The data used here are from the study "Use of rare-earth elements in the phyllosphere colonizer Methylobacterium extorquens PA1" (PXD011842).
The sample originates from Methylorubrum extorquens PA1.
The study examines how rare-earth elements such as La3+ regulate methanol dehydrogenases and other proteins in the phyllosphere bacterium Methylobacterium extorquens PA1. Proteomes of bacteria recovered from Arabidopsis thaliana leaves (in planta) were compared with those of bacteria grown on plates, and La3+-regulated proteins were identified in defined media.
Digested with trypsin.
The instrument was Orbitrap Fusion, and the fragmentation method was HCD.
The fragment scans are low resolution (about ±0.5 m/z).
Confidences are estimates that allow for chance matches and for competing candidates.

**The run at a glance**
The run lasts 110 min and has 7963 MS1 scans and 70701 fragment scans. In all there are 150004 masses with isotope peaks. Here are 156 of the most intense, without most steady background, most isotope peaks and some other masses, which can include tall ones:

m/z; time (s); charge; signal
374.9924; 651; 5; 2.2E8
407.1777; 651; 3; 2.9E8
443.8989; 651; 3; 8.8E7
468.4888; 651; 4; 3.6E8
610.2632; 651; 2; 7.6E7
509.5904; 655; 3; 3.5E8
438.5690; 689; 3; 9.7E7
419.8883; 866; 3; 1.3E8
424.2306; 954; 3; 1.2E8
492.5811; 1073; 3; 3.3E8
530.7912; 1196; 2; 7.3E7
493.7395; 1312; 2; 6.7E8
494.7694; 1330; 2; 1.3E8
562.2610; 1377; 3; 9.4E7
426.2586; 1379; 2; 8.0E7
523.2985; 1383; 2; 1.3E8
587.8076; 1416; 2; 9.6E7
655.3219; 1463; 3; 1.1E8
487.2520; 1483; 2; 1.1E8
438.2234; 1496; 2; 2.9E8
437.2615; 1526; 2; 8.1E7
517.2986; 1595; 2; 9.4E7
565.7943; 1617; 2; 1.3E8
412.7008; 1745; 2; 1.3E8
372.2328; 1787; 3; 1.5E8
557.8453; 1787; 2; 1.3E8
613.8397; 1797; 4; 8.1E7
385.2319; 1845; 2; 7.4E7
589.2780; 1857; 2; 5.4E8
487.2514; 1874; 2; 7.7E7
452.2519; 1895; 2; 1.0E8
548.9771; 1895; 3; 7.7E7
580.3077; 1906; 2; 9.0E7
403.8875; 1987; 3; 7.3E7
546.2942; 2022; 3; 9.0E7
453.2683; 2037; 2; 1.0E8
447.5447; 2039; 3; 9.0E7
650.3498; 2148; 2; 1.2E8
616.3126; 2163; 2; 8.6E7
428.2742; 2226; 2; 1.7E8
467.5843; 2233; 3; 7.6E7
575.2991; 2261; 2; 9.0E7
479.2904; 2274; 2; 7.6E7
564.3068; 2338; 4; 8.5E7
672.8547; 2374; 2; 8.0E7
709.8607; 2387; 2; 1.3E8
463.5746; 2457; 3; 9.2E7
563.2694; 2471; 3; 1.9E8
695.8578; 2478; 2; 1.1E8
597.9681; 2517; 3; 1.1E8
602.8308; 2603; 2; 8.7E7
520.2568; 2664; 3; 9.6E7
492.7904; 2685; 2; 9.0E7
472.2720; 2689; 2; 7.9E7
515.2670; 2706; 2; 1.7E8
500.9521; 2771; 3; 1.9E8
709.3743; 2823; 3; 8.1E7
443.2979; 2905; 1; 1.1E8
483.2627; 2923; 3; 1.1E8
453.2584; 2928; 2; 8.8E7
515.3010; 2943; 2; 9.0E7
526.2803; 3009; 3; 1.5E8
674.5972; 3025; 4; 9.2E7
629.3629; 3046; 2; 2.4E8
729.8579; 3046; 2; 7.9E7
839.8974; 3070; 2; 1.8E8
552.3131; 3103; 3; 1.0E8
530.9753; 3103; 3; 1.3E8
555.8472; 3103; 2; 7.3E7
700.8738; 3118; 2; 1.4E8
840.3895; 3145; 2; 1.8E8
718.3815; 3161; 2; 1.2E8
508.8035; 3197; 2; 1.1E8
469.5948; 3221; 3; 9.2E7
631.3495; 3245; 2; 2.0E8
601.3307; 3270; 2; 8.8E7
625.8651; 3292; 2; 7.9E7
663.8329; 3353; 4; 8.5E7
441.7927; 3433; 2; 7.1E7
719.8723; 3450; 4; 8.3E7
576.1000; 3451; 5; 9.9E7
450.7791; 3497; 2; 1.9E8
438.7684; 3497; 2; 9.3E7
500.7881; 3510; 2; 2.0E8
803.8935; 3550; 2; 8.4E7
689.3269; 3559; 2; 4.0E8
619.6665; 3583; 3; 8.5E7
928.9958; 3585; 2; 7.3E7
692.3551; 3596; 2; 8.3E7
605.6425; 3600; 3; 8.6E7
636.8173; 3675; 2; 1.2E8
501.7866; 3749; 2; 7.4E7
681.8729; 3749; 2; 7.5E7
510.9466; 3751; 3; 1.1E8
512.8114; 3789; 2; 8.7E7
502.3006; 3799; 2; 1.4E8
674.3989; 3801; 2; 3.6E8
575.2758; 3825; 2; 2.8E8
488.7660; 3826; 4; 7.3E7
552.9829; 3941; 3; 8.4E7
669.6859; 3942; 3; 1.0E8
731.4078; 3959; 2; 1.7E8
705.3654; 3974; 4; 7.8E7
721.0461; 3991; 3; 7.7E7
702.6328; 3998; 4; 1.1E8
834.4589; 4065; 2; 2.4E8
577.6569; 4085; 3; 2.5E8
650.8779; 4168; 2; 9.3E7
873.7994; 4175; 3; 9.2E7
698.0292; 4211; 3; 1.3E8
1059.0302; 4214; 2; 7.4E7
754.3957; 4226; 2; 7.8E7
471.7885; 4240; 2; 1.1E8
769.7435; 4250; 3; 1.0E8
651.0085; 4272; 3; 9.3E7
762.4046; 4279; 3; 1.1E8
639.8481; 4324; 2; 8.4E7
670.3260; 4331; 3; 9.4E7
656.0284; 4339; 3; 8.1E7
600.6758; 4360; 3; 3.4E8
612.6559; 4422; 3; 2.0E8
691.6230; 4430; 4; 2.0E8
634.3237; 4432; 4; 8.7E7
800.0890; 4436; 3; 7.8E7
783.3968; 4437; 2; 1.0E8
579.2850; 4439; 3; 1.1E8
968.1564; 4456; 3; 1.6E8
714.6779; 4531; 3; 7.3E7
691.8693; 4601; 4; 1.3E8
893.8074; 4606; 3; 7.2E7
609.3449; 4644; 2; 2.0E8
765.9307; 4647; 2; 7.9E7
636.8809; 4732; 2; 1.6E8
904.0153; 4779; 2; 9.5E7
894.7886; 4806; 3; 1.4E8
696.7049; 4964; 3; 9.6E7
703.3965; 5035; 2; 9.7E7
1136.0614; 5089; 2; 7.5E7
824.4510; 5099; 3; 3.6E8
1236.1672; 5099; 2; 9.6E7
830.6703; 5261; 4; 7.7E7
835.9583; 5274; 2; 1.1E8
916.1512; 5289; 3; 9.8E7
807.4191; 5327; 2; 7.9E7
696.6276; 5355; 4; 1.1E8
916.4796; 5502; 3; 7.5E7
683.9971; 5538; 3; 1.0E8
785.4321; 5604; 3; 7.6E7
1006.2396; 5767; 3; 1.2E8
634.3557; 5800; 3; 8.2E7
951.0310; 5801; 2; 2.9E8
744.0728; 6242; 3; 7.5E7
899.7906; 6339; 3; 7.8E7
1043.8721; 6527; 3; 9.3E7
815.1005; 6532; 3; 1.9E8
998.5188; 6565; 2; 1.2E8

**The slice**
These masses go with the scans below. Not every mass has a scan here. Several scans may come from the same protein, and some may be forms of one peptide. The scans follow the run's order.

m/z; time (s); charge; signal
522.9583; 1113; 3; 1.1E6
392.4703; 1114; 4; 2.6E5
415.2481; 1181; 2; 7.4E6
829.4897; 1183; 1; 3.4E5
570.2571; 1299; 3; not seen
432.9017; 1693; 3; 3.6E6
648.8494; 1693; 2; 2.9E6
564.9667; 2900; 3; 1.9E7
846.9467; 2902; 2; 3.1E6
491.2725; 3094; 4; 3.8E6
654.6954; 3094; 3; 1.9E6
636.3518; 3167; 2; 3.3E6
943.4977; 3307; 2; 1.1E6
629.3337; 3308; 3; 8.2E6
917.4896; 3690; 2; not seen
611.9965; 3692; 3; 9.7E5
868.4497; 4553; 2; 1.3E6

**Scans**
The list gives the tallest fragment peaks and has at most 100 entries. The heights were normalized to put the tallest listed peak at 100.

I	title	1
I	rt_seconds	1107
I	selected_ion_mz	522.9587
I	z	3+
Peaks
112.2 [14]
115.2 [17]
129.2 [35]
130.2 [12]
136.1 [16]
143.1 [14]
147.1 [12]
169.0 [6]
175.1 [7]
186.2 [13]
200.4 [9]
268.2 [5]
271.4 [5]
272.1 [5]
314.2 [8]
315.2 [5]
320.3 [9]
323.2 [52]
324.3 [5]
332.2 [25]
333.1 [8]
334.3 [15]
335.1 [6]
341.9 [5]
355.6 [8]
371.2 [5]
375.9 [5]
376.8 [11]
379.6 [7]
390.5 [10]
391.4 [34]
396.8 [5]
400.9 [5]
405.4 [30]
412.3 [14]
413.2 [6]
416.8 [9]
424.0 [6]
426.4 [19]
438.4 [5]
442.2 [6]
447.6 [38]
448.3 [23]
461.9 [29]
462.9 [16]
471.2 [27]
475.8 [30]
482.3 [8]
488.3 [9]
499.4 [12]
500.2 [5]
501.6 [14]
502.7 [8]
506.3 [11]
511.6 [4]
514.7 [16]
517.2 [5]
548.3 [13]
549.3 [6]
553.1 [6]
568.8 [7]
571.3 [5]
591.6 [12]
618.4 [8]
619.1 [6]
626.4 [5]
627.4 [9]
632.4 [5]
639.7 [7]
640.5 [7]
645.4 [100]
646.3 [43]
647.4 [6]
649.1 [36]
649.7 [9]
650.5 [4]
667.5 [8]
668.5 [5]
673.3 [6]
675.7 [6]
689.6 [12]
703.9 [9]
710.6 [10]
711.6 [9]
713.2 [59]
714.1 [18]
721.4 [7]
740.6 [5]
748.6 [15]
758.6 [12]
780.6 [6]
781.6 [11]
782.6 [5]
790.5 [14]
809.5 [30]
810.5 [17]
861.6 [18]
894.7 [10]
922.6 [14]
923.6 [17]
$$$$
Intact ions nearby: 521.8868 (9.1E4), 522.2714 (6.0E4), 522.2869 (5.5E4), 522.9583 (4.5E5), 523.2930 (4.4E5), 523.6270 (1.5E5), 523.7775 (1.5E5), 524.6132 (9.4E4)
ID: AAKDRPAVLPTDGGAK
Match confidence: confident
From: Cytoplasmic protein (BK022_14780, A0A1S1P308, Methylorubrum extorquens)
Interpreted peaks:
147.1 y1
332.2 y4
447.6 y5
548.3 y6
645.4 y7
323.2 y7++
758.6 y8
591.6 y12++
649.1 y13++
713.2 y14++
475.8 y14+++
748.6 y15++
143.1 b2
320.3 b6++
710.6 b7
809.5 b8
405.4 b8++
922.6 b9
461.9 b9++
618.4 b12++
129.2 y1-H2O
627.4 y7-H2O
115.2 a2
549.3 y6 isotope
646.3 y7 isotope
810.5 b8 isotope

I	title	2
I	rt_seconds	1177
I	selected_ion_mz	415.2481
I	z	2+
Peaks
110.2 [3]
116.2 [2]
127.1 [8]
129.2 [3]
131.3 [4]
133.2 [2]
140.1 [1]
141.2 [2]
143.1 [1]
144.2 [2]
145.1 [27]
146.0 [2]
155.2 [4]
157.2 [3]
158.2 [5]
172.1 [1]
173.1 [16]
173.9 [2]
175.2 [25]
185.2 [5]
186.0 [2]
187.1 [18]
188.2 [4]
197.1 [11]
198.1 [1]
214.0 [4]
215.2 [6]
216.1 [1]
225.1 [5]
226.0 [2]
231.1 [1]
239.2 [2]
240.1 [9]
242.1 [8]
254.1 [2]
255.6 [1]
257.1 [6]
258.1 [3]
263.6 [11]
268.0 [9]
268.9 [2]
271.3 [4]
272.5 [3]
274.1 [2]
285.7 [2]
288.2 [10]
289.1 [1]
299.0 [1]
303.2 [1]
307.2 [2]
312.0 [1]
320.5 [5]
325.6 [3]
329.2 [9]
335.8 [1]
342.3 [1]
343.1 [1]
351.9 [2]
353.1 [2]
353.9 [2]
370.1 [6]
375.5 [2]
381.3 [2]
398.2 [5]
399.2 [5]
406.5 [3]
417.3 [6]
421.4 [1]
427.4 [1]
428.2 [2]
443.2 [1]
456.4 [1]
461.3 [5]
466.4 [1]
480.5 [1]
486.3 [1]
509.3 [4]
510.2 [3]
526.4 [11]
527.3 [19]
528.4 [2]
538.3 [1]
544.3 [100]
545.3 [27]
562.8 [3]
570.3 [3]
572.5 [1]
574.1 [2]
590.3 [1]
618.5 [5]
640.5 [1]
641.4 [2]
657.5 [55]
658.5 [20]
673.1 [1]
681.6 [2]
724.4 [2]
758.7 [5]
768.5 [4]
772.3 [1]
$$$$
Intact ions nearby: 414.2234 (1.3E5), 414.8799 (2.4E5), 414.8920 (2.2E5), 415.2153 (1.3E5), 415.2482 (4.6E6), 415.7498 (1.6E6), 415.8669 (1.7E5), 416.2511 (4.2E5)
ID: ATIQQIR
Match confidence: probable
From: Cytoplasmic protein (BK022_14780, A0A1S1P308, Methylorubrum extorquens)
Interpreted peaks:
175.2 y1
288.2 y2
544.3 y4
657.5 y5
329.2 y5++
173.1 b2
157.2 y1-H2O
158.2 y1-NH3
398.2 y3-H2O
399.2 y3-NH3
527.3 y4-NH3
155.2 b2-H2O
145.1 a2
528.4 y4-NH3 isotope
545.3 y4 isotope
658.5 y5 isotope

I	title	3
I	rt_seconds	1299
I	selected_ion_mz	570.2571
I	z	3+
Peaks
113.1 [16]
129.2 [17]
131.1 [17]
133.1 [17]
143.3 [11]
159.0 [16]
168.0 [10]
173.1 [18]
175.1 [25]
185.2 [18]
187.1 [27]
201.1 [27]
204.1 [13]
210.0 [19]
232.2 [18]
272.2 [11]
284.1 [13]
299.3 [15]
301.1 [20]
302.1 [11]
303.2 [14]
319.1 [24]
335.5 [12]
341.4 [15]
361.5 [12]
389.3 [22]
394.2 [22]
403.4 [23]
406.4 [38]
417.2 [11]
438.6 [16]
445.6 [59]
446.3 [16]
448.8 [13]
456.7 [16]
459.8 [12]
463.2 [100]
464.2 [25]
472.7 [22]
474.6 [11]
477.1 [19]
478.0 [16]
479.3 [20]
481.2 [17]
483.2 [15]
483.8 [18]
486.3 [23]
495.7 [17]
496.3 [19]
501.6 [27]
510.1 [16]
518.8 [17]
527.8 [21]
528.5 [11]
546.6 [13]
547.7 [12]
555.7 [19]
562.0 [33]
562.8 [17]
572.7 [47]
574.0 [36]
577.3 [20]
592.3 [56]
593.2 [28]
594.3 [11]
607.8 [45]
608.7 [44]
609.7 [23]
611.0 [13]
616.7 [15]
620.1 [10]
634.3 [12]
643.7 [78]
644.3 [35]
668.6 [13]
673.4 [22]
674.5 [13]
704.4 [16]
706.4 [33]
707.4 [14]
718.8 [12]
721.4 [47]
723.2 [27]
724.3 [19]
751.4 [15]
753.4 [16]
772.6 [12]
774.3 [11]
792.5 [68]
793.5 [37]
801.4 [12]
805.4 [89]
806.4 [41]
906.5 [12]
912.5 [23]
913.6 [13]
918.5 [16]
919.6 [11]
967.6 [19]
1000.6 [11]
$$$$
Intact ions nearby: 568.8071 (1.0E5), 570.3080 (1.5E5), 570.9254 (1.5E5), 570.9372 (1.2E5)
ID: unknown

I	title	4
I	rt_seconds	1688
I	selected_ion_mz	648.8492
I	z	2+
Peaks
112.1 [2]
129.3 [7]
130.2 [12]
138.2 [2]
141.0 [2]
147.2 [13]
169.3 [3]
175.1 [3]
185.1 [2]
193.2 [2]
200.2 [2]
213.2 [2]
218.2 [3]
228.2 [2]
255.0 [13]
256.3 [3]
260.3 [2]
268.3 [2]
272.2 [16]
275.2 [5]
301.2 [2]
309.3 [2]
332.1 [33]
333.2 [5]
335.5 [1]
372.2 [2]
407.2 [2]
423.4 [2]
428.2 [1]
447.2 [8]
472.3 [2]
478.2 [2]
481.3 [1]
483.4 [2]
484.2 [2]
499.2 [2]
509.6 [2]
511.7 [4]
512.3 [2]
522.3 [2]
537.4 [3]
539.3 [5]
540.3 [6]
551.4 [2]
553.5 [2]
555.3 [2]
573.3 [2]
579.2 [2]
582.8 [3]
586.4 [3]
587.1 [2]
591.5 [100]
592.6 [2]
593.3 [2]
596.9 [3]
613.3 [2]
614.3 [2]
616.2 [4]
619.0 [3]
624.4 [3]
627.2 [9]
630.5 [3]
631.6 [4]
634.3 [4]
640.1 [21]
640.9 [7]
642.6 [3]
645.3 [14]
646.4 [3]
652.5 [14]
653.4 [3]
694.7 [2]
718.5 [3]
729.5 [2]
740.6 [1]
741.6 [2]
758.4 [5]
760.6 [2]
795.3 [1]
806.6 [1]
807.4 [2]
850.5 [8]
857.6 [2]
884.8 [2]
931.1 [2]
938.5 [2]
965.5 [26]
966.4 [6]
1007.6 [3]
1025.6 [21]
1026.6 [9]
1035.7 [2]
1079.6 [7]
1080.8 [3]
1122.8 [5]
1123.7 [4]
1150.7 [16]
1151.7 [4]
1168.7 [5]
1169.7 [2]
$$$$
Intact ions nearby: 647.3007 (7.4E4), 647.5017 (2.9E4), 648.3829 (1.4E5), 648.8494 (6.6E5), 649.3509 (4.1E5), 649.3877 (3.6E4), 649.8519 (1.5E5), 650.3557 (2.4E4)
Against scan 1, this peptide measures about 270.17 Da lighter. Shared peaks include scan 1's y1, y4, y5, y7, y8 and y12++. Shifted by that mass: that scan's b8 to 539.3 (b5 here), b9 to 652.5 (b6 here).
ID: DRPAVLPTDGGAK
Match confidence: confident
From: Cytoplasmic protein (BK022_14780, A0A1S1P308, Methylorubrum extorquens)
Interpreted peaks:
147.2 y1
218.2 y2
275.2 y3
332.1 y4
447.2 y5
645.3 y7
758.4 y8
1025.6 y11
591.5 y12++
272.2 b2
539.3 b5
652.5 b6
850.5 b8
965.5 b9
1079.6 b11
1150.7 b12
130.2 y1-NH3
1007.6 y11-H2O
255.0 b2-NH3
634.3 b6-H2O
624.4 a6
640.1 precursor-H2O++
646.4 y7 isotope
653.4 b6 isotope
966.4 b9 isotope
1026.6 y11 isotope
1151.7 b12 isotope

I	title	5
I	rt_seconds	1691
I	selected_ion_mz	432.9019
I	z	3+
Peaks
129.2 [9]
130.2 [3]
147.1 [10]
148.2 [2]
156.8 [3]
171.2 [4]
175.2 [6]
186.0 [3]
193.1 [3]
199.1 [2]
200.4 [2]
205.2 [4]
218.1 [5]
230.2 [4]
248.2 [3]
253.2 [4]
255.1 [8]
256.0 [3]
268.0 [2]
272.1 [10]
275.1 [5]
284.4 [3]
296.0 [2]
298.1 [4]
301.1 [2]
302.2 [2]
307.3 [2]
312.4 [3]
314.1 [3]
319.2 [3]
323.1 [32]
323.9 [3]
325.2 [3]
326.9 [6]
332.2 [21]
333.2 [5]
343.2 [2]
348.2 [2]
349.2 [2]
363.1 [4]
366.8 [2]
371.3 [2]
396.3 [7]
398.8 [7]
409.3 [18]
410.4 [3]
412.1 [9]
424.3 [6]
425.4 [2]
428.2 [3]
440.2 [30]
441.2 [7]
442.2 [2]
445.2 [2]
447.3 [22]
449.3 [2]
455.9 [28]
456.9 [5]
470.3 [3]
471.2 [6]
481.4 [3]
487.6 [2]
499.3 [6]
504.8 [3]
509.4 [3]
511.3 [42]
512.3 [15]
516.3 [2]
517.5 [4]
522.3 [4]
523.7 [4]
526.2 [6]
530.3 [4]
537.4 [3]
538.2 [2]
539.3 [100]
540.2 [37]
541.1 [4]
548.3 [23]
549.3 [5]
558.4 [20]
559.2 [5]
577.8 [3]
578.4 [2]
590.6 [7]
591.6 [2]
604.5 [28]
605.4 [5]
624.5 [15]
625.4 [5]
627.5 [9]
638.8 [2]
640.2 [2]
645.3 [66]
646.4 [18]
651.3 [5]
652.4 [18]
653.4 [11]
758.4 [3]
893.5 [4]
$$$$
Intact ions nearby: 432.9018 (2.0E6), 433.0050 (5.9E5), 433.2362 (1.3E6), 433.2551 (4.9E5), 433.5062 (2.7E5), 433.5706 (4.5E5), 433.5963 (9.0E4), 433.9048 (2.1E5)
Same neutral mass as scan 4, at another charge and at about the same time. The peaks in common include scan 4's b6, y1, y2, y3, y4, y5, y7 and y8.
ID: DRPAVLPTDGGAK
Match confidence: confident
From: Cytoplasmic protein (BK022_14780, A0A1S1P308, Methylorubrum extorquens)
Interpreted peaks:
147.1 y1
218.1 y2
275.1 y3
332.2 y4
447.3 y5
548.3 y6
645.3 y7
323.1 y7++
758.4 y8
272.1 b2
440.2 b4
539.3 b5
652.4 b6
455.9 y10-H2O++
255.1 b2-NH3
522.3 b5-NH3
412.1 a4
511.3 a5 or b10++
441.2 b4 isotope
540.2 b5 isotope
549.3 y6 isotope
646.4 y7 isotope

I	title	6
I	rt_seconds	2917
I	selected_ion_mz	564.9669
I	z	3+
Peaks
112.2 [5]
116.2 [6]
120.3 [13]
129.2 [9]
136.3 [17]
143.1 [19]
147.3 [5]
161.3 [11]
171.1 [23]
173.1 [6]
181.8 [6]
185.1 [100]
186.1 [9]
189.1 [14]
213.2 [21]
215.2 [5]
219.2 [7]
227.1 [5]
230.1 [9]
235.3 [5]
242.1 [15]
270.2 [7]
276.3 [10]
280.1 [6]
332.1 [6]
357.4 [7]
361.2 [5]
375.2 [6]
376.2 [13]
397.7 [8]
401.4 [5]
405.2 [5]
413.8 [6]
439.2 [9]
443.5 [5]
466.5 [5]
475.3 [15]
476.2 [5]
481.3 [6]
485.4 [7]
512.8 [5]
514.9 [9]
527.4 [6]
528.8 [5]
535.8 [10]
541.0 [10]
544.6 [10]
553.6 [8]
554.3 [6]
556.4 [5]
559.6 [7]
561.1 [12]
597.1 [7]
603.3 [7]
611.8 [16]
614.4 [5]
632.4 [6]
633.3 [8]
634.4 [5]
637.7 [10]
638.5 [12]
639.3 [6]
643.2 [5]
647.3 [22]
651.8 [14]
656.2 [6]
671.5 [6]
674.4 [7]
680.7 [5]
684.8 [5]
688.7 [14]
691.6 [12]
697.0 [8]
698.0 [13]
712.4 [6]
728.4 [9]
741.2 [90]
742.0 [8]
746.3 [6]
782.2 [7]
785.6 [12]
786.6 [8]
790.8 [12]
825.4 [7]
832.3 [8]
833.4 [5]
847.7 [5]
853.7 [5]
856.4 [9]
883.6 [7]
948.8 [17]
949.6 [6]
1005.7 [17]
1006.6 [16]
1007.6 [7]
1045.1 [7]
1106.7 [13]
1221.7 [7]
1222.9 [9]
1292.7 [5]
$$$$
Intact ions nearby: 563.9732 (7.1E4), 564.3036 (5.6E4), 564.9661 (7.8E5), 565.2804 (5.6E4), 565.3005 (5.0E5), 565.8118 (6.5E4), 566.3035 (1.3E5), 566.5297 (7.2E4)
ID: LVSTADTGYFYVTKK
Match confidence: confident
From: Large ribosomal subunit protein bL33 (rpmG, A9W3L4, Methylorubrum extorquens)
Interpreted peaks:
147.3 y1
376.2 y3
189.1 y3++
638.5 y5
785.6 y6
948.8 y7
1005.7 y8
1106.7 y9
1221.7 y10
611.8 y10++
1292.7 y11
647.3 y11++
741.2 y13++
790.8 y14++
213.2 b2
401.4 b4
129.2 y1-H2O
185.1 a2
688.7 y12-H2O++ or b7
120.3 immonium F
136.3 immonium Y

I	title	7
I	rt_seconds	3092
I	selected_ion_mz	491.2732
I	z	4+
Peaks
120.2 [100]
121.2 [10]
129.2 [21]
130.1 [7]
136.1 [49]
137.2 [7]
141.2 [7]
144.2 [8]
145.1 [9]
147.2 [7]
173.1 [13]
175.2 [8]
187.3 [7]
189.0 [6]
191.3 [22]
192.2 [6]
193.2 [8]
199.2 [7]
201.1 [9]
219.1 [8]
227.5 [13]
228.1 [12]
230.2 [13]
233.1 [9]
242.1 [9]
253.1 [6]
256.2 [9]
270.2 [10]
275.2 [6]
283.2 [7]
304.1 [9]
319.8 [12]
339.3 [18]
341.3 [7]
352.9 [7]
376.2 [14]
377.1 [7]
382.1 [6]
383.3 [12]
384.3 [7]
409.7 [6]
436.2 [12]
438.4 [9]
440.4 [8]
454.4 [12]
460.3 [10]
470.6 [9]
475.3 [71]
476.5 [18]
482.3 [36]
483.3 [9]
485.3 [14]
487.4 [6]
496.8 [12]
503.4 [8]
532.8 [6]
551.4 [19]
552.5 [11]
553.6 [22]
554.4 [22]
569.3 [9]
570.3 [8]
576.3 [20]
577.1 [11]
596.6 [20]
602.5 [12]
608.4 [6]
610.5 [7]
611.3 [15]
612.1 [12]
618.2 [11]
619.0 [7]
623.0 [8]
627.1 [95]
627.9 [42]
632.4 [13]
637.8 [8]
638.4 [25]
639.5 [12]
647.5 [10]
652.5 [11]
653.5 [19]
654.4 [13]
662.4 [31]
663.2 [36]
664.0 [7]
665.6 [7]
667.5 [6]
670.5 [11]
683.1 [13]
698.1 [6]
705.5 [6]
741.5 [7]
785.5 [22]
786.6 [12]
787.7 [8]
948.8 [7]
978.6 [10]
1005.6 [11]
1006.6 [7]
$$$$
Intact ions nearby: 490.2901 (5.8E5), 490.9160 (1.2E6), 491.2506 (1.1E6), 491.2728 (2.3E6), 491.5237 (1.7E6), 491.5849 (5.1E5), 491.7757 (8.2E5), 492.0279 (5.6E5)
Relative to scan 6, the neutral mass is about 269.18 Da heavier. Shared peaks include scan 6's y1, y3, y5, y6, y8 and y10++. Shifted by that mass: scan 6's b2 to 482.3 (b4 here), b4 to 670.5 (b6 here).
ID: IRLVSTADTGYFYVTKK
Match confidence: confident
From: Large ribosomal subunit protein bL33 (rpmG, A9W3L4, Methylorubrum extorquens)
Interpreted peaks:
147.2 y1
275.2 y2
376.2 y3
475.3 y4
638.4 y5
319.8 y5++
785.5 y6
1005.6 y8
503.4 y8++
611.3 y10++
270.2 b2
383.3 b3
482.3 b4
569.3 b5
670.5 b6
741.5 b7
663.2 b12++
454.4 a4
242.1 a2 or b4++
120.2 immonium F
136.1 immonium Y
476.5 y4 isotope
483.3 b4 isotope
639.5 y5 isotope
786.6 y6 isotope
1006.6 y8 isotope

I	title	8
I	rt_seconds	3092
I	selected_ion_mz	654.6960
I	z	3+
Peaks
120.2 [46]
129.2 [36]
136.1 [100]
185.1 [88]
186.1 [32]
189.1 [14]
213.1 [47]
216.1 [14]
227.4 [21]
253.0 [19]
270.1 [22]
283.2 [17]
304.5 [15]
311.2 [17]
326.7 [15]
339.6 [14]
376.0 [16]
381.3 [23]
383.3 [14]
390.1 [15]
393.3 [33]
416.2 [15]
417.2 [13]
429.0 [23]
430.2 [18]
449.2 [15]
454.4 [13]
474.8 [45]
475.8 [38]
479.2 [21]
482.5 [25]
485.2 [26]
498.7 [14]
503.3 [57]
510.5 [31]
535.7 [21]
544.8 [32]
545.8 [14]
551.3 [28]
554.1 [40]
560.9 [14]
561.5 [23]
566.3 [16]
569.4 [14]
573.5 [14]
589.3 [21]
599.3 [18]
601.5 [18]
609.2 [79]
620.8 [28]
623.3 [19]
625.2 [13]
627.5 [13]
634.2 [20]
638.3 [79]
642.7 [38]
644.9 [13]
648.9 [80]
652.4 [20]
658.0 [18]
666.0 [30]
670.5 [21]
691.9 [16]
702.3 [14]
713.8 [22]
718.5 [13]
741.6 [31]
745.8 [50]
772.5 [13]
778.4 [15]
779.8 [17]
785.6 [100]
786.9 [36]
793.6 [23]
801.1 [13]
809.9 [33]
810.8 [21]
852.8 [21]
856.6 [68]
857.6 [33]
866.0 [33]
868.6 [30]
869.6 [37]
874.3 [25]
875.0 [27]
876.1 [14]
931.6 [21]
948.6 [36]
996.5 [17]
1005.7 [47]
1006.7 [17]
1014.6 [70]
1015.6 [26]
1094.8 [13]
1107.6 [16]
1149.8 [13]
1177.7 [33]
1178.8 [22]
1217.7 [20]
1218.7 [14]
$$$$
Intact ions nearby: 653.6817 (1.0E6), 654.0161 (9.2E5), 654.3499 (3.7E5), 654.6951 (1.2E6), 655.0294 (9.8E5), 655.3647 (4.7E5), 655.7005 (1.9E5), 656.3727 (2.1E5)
The same neutral mass as scan 7, at another charge and at about the same time. Recurring here: that scan's b3, b4, b5, b6, b7, y6, y8 and y8++.
ID: IRLVSTADTGYFYVTKK
Match confidence: confident
From: Large ribosomal subunit protein bL33 (rpmG, A9W3L4, Methylorubrum extorquens)
Interpreted peaks:
785.6 y6
393.3 y6++
948.6 y7
474.8 y7++
1005.7 y8
503.3 y8++
554.1 y9++
383.3 b3
482.5 b4
569.4 b5
670.5 b6
741.6 b7
856.6 b8
429.0 b8++
1014.6 b10
1177.7 b11
589.3 b11++
129.2 y1-H2O
931.6 y7-NH3
454.4 a4
648.9 precursor-H2O+++
120.2 immonium F
136.1 immonium Y
857.6 b8 isotope
1006.7 y8 isotope
1015.6 b10 isotope
1178.8 b11 isotope

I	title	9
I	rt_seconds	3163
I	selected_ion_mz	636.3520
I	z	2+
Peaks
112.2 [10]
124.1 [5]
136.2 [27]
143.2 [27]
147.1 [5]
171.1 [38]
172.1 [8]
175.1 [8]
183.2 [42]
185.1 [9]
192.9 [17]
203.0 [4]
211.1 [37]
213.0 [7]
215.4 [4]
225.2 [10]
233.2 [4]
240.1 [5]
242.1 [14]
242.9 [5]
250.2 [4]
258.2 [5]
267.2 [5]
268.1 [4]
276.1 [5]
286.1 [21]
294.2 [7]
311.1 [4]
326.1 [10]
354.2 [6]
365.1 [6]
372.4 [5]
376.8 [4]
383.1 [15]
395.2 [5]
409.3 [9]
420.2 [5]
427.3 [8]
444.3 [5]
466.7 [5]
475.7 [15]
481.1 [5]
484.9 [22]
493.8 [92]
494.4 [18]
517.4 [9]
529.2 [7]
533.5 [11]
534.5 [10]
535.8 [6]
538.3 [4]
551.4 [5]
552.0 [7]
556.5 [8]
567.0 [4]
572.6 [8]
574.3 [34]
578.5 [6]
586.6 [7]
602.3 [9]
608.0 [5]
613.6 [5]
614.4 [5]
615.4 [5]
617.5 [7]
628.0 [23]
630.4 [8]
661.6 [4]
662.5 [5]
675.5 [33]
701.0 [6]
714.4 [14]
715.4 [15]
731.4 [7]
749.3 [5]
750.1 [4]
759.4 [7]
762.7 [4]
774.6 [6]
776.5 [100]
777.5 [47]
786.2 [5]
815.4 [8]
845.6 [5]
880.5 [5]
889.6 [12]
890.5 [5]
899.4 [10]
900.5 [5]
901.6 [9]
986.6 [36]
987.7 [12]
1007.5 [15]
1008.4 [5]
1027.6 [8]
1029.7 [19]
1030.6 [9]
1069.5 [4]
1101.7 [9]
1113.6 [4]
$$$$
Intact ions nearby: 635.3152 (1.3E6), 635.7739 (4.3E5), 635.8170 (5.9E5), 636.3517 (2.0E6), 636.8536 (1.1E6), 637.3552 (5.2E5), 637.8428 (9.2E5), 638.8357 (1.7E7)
ID: GLDPITTGQLTR
Match confidence: confident
From: Cytoplasmic protein (BK022_14780, A0A1S1P308, Methylorubrum extorquens)
Interpreted peaks:
175.1 y1
517.4 y4
574.3 y5
675.5 y6
776.5 y7
889.6 y8
986.6 y9
493.8 y9++
1101.7 y10
551.4 y10++
171.1 b2
286.1 b3
383.1 b4
759.4 y7-NH3
484.9 y9-H2O++
365.1 b4-H2O
143.2 a2
777.5 y7 isotope
890.5 y8 isotope
987.7 y9 isotope

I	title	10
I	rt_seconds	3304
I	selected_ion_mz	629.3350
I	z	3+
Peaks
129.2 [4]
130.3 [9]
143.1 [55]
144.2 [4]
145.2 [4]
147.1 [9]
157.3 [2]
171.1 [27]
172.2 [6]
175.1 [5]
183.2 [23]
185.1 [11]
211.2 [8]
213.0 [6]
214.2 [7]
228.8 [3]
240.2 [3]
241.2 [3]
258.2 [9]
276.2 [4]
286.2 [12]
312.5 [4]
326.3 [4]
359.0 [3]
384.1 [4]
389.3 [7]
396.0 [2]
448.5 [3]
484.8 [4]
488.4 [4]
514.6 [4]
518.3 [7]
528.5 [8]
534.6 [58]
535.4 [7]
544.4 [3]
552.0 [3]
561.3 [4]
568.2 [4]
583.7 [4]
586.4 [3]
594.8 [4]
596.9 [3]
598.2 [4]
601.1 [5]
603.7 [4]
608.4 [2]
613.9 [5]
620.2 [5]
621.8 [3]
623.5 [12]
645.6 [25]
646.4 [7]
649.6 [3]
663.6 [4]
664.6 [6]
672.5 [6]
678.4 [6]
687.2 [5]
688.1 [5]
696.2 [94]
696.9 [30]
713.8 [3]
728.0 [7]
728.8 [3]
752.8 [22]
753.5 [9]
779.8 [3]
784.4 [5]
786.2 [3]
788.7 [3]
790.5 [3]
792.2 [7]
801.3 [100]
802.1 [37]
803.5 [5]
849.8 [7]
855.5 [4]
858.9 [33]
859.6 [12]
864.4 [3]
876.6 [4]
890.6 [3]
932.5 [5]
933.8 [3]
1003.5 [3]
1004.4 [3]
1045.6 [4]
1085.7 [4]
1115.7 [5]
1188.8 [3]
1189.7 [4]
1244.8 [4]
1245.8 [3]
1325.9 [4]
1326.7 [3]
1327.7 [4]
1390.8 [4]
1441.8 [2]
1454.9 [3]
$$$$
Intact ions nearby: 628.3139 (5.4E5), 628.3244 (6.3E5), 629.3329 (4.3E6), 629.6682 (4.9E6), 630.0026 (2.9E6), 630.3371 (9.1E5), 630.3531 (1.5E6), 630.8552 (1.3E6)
Against scan 9, this peptide measures about 614.29 Da heavier. Recurring here: scan 9's b2 and b3. Shifted by that mass, divided by the ion's charge: that scan's y7 to 1390.8 (y12 here), y9++ to 801.3 (y14++ here), y10++ to 858.9 (y15++ here).
ID: GLDPITTGQLTRDEIEK
Match confidence: confident
From: Cytoplasmic protein (BK022_14780, A0A1S1P308, Methylorubrum extorquens)
Interpreted peaks:
147.1 y1
276.2 y2
389.3 y3
518.3 y4
1003.5 y8
594.8 y10++
645.6 y11++
1390.8 y12
696.2 y12++
752.8 y13++
801.3 y14++
534.6 y14+++
858.9 y15++
171.1 b2
286.2 b3
528.5 y14-H2O+++
143.1 a2
258.2 a3 or y2-H2O
623.5 precursor-H2O+++

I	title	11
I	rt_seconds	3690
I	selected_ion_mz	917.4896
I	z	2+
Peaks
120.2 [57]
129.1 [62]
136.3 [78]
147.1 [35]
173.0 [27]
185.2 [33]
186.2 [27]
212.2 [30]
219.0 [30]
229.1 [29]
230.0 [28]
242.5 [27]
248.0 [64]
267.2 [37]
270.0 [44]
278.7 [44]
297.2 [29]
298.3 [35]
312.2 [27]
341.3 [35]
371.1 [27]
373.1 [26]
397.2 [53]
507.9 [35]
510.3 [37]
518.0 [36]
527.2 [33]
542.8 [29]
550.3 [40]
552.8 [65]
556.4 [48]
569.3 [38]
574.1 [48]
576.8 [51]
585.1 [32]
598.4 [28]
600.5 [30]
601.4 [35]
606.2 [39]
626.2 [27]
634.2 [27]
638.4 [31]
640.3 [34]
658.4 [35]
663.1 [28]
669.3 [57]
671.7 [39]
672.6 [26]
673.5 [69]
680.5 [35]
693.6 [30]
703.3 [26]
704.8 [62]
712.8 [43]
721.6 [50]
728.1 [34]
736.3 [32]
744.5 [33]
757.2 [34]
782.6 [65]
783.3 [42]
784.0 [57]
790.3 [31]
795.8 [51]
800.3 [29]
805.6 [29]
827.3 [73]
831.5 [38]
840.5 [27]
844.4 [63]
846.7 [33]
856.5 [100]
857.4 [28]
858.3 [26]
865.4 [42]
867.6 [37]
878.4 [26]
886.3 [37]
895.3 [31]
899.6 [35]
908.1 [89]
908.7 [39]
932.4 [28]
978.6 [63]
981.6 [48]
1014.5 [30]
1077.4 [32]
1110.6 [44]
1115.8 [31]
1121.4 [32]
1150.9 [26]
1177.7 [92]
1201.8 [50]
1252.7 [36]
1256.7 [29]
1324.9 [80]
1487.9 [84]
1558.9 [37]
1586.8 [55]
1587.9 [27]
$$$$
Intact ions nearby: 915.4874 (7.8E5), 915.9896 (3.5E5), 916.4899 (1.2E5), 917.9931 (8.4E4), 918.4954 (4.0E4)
Relative to scan 7, this peptide measures about 128.10 Da lighter. The peaks in common include scan 7's b5, b12++ and y1. Moved by the same mass: scan 7's y3 to 248.0 (y2 here), y5 to 510.3 (y4 here).
ID: IRLVSTADTGYFYVTK
Match confidence: confident
From: Large ribosomal subunit protein bL33 (rpmG, A9W3L4, Methylorubrum extorquens)
Interpreted peaks:
147.1 y1
248.0 y2
510.3 y4
978.6 y8
569.3 b5
856.5 b8
1014.5 b10
1177.7 b11
1324.9 b12
663.1 b12++
1487.9 b13
1586.8 b14
129.1 y1-H2O
908.7 precursor-H2O++
120.2 immonium F
136.3 immonium Y
857.4 b8 isotope
1587.9 b14 isotope

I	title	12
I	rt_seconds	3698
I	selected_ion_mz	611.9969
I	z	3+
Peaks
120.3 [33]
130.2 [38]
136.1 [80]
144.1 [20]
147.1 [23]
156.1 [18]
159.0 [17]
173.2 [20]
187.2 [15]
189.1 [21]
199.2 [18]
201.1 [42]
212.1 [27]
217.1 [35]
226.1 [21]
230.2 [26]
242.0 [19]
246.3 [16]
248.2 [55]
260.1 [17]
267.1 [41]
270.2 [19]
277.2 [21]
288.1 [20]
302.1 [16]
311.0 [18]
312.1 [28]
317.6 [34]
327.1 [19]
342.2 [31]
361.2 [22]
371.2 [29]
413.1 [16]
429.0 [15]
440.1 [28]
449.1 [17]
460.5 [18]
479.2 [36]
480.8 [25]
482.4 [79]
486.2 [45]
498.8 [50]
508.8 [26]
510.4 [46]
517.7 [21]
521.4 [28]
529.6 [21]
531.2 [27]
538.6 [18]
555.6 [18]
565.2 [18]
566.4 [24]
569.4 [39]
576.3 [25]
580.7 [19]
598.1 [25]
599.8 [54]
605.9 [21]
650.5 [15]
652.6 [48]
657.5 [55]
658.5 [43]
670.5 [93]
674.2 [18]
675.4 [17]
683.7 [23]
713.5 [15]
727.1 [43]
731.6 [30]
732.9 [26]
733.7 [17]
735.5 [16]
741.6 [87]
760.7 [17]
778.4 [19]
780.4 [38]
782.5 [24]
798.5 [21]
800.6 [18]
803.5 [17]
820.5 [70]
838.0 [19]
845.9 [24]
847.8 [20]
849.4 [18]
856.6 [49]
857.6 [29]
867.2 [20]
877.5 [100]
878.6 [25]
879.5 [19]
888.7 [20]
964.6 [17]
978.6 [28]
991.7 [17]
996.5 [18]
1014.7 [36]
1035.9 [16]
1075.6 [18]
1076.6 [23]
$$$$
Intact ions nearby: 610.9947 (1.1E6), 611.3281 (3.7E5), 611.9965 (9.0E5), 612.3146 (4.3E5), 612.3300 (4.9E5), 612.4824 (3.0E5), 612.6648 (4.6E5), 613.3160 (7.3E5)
Same neutral mass as scan 11, at another charge and at about the same time. The peaks in common include that scan's b5, b8, b10, y1, y2, y4 and y8.
ID: IRLVSTADTGYFYVTK
Match confidence: confident
From: Large ribosomal subunit protein bL33 (rpmG, A9W3L4, Methylorubrum extorquens)
Interpreted peaks:
147.1 y1
248.2 y2
510.4 y4
657.5 y5
820.5 y6
877.5 y7
978.6 y8
270.2 b2
482.4 b4
242.0 b4++
569.4 b5
670.5 b6
741.6 b7
856.6 b8
429.0 b8++
479.2 b9++
1014.7 b10
230.2 y2-H2O
803.5 y6-NH3
120.3 immonium F
136.1 immonium Y
857.6 b8 isotope
878.6 y7 isotope

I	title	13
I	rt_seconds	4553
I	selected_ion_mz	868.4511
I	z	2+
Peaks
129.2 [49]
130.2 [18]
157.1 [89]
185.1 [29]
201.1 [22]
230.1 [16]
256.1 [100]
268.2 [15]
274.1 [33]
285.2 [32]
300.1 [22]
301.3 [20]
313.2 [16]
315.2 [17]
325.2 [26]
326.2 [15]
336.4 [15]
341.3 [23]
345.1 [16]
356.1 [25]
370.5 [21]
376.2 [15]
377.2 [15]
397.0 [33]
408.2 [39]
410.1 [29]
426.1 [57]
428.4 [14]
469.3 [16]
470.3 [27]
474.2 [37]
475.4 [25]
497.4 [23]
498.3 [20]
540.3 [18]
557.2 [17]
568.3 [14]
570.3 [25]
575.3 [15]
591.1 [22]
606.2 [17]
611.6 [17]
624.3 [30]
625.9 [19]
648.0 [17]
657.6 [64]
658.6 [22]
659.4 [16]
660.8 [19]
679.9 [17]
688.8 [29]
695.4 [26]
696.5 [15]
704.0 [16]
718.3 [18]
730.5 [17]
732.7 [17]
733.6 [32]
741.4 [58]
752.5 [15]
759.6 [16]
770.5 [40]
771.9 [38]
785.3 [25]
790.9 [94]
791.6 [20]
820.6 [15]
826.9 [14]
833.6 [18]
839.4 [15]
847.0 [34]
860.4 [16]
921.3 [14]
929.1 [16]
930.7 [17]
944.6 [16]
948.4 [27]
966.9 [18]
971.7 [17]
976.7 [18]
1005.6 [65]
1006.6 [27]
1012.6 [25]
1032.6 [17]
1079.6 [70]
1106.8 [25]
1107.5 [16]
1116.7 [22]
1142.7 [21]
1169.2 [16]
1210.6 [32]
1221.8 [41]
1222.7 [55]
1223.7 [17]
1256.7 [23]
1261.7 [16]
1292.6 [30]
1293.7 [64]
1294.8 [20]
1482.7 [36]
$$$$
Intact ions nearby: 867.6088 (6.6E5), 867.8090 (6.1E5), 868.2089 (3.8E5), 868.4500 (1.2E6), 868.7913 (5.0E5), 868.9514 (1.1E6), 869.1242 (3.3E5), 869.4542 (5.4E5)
Against scan 6, the neutral mass is about 43.01 Da heavier. The peaks in common include scan 6's y3, y6, y7, y8, y10, y11 and y14++. Moved by the same mass: that scan's b2 to 256.1.
ID: [Carbamyl]-LVSTADTGYFYVTKK
Match confidence: probable
From: Large ribosomal subunit protein bL33 (rpmG, A9W3L4, Methylorubrum extorquens)
Interpreted peaks:
376.2 y3
785.3 y6
948.4 y7
1005.6 y8
1221.8 y10
1292.6 y11
790.9 y14++
157.1 b1
256.1 b2
1261.7 b11
325.2 b3-H2O
315.2 a3
129.2 a1 or y1-H2O
1006.6 y8 isotope

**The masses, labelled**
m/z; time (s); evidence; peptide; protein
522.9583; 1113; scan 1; AAKDRPAVLPTDGGAK; Cytoplasmic protein (A0A1S1P308)
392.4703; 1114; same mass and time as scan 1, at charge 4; AAKDRPAVLPTDGGAK; Cytoplasmic protein (A0A1S1P308)
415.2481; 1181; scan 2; ATIQQIR; Cytoplasmic protein (A0A1S1P308)
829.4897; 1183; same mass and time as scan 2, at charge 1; ATIQQIR; Cytoplasmic protein (A0A1S1P308)
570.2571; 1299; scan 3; unknown; -
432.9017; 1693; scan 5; DRPAVLPTDGGAK; Cytoplasmic protein (A0A1S1P308)
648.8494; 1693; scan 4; DRPAVLPTDGGAK; Cytoplasmic protein (A0A1S1P308)
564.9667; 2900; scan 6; LVSTADTGYFYVTKK; rpmG
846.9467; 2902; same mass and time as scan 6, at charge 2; LVSTADTGYFYVTKK; rpmG
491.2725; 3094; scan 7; IRLVSTADTGYFYVTKK; rpmG
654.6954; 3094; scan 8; IRLVSTADTGYFYVTKK; rpmG
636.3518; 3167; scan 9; GLDPITTGQLTR; Cytoplasmic protein (A0A1S1P308)
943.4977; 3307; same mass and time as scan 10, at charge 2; GLDPITTGQLTRDEIEK; Cytoplasmic protein (A0A1S1P308)
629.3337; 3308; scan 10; GLDPITTGQLTRDEIEK; Cytoplasmic protein (A0A1S1P308)
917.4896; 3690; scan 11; IRLVSTADTGYFYVTK; rpmG
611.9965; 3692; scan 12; IRLVSTADTGYFYVTK; rpmG
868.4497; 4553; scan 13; [Carbamyl]-LVSTADTGYFYVTKK; rpmG

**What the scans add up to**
- Scans 1, 2, 4, 5, 9 and 10: 5 peptides of Cytoplasmic protein (BK022_14780, A0A1S1P308, Methylorubrum extorquens). These scans cover residues 51-67, 134-140 and 173-188 of its 232 residues.
- Scans 6, 7, 8, 11, 12 and 13: 3 peptides of Large ribosomal subunit protein bL33 (rpmG, A9W3L4, Methylorubrum extorquens). These scans cover residues 9-25 of its 55 residues.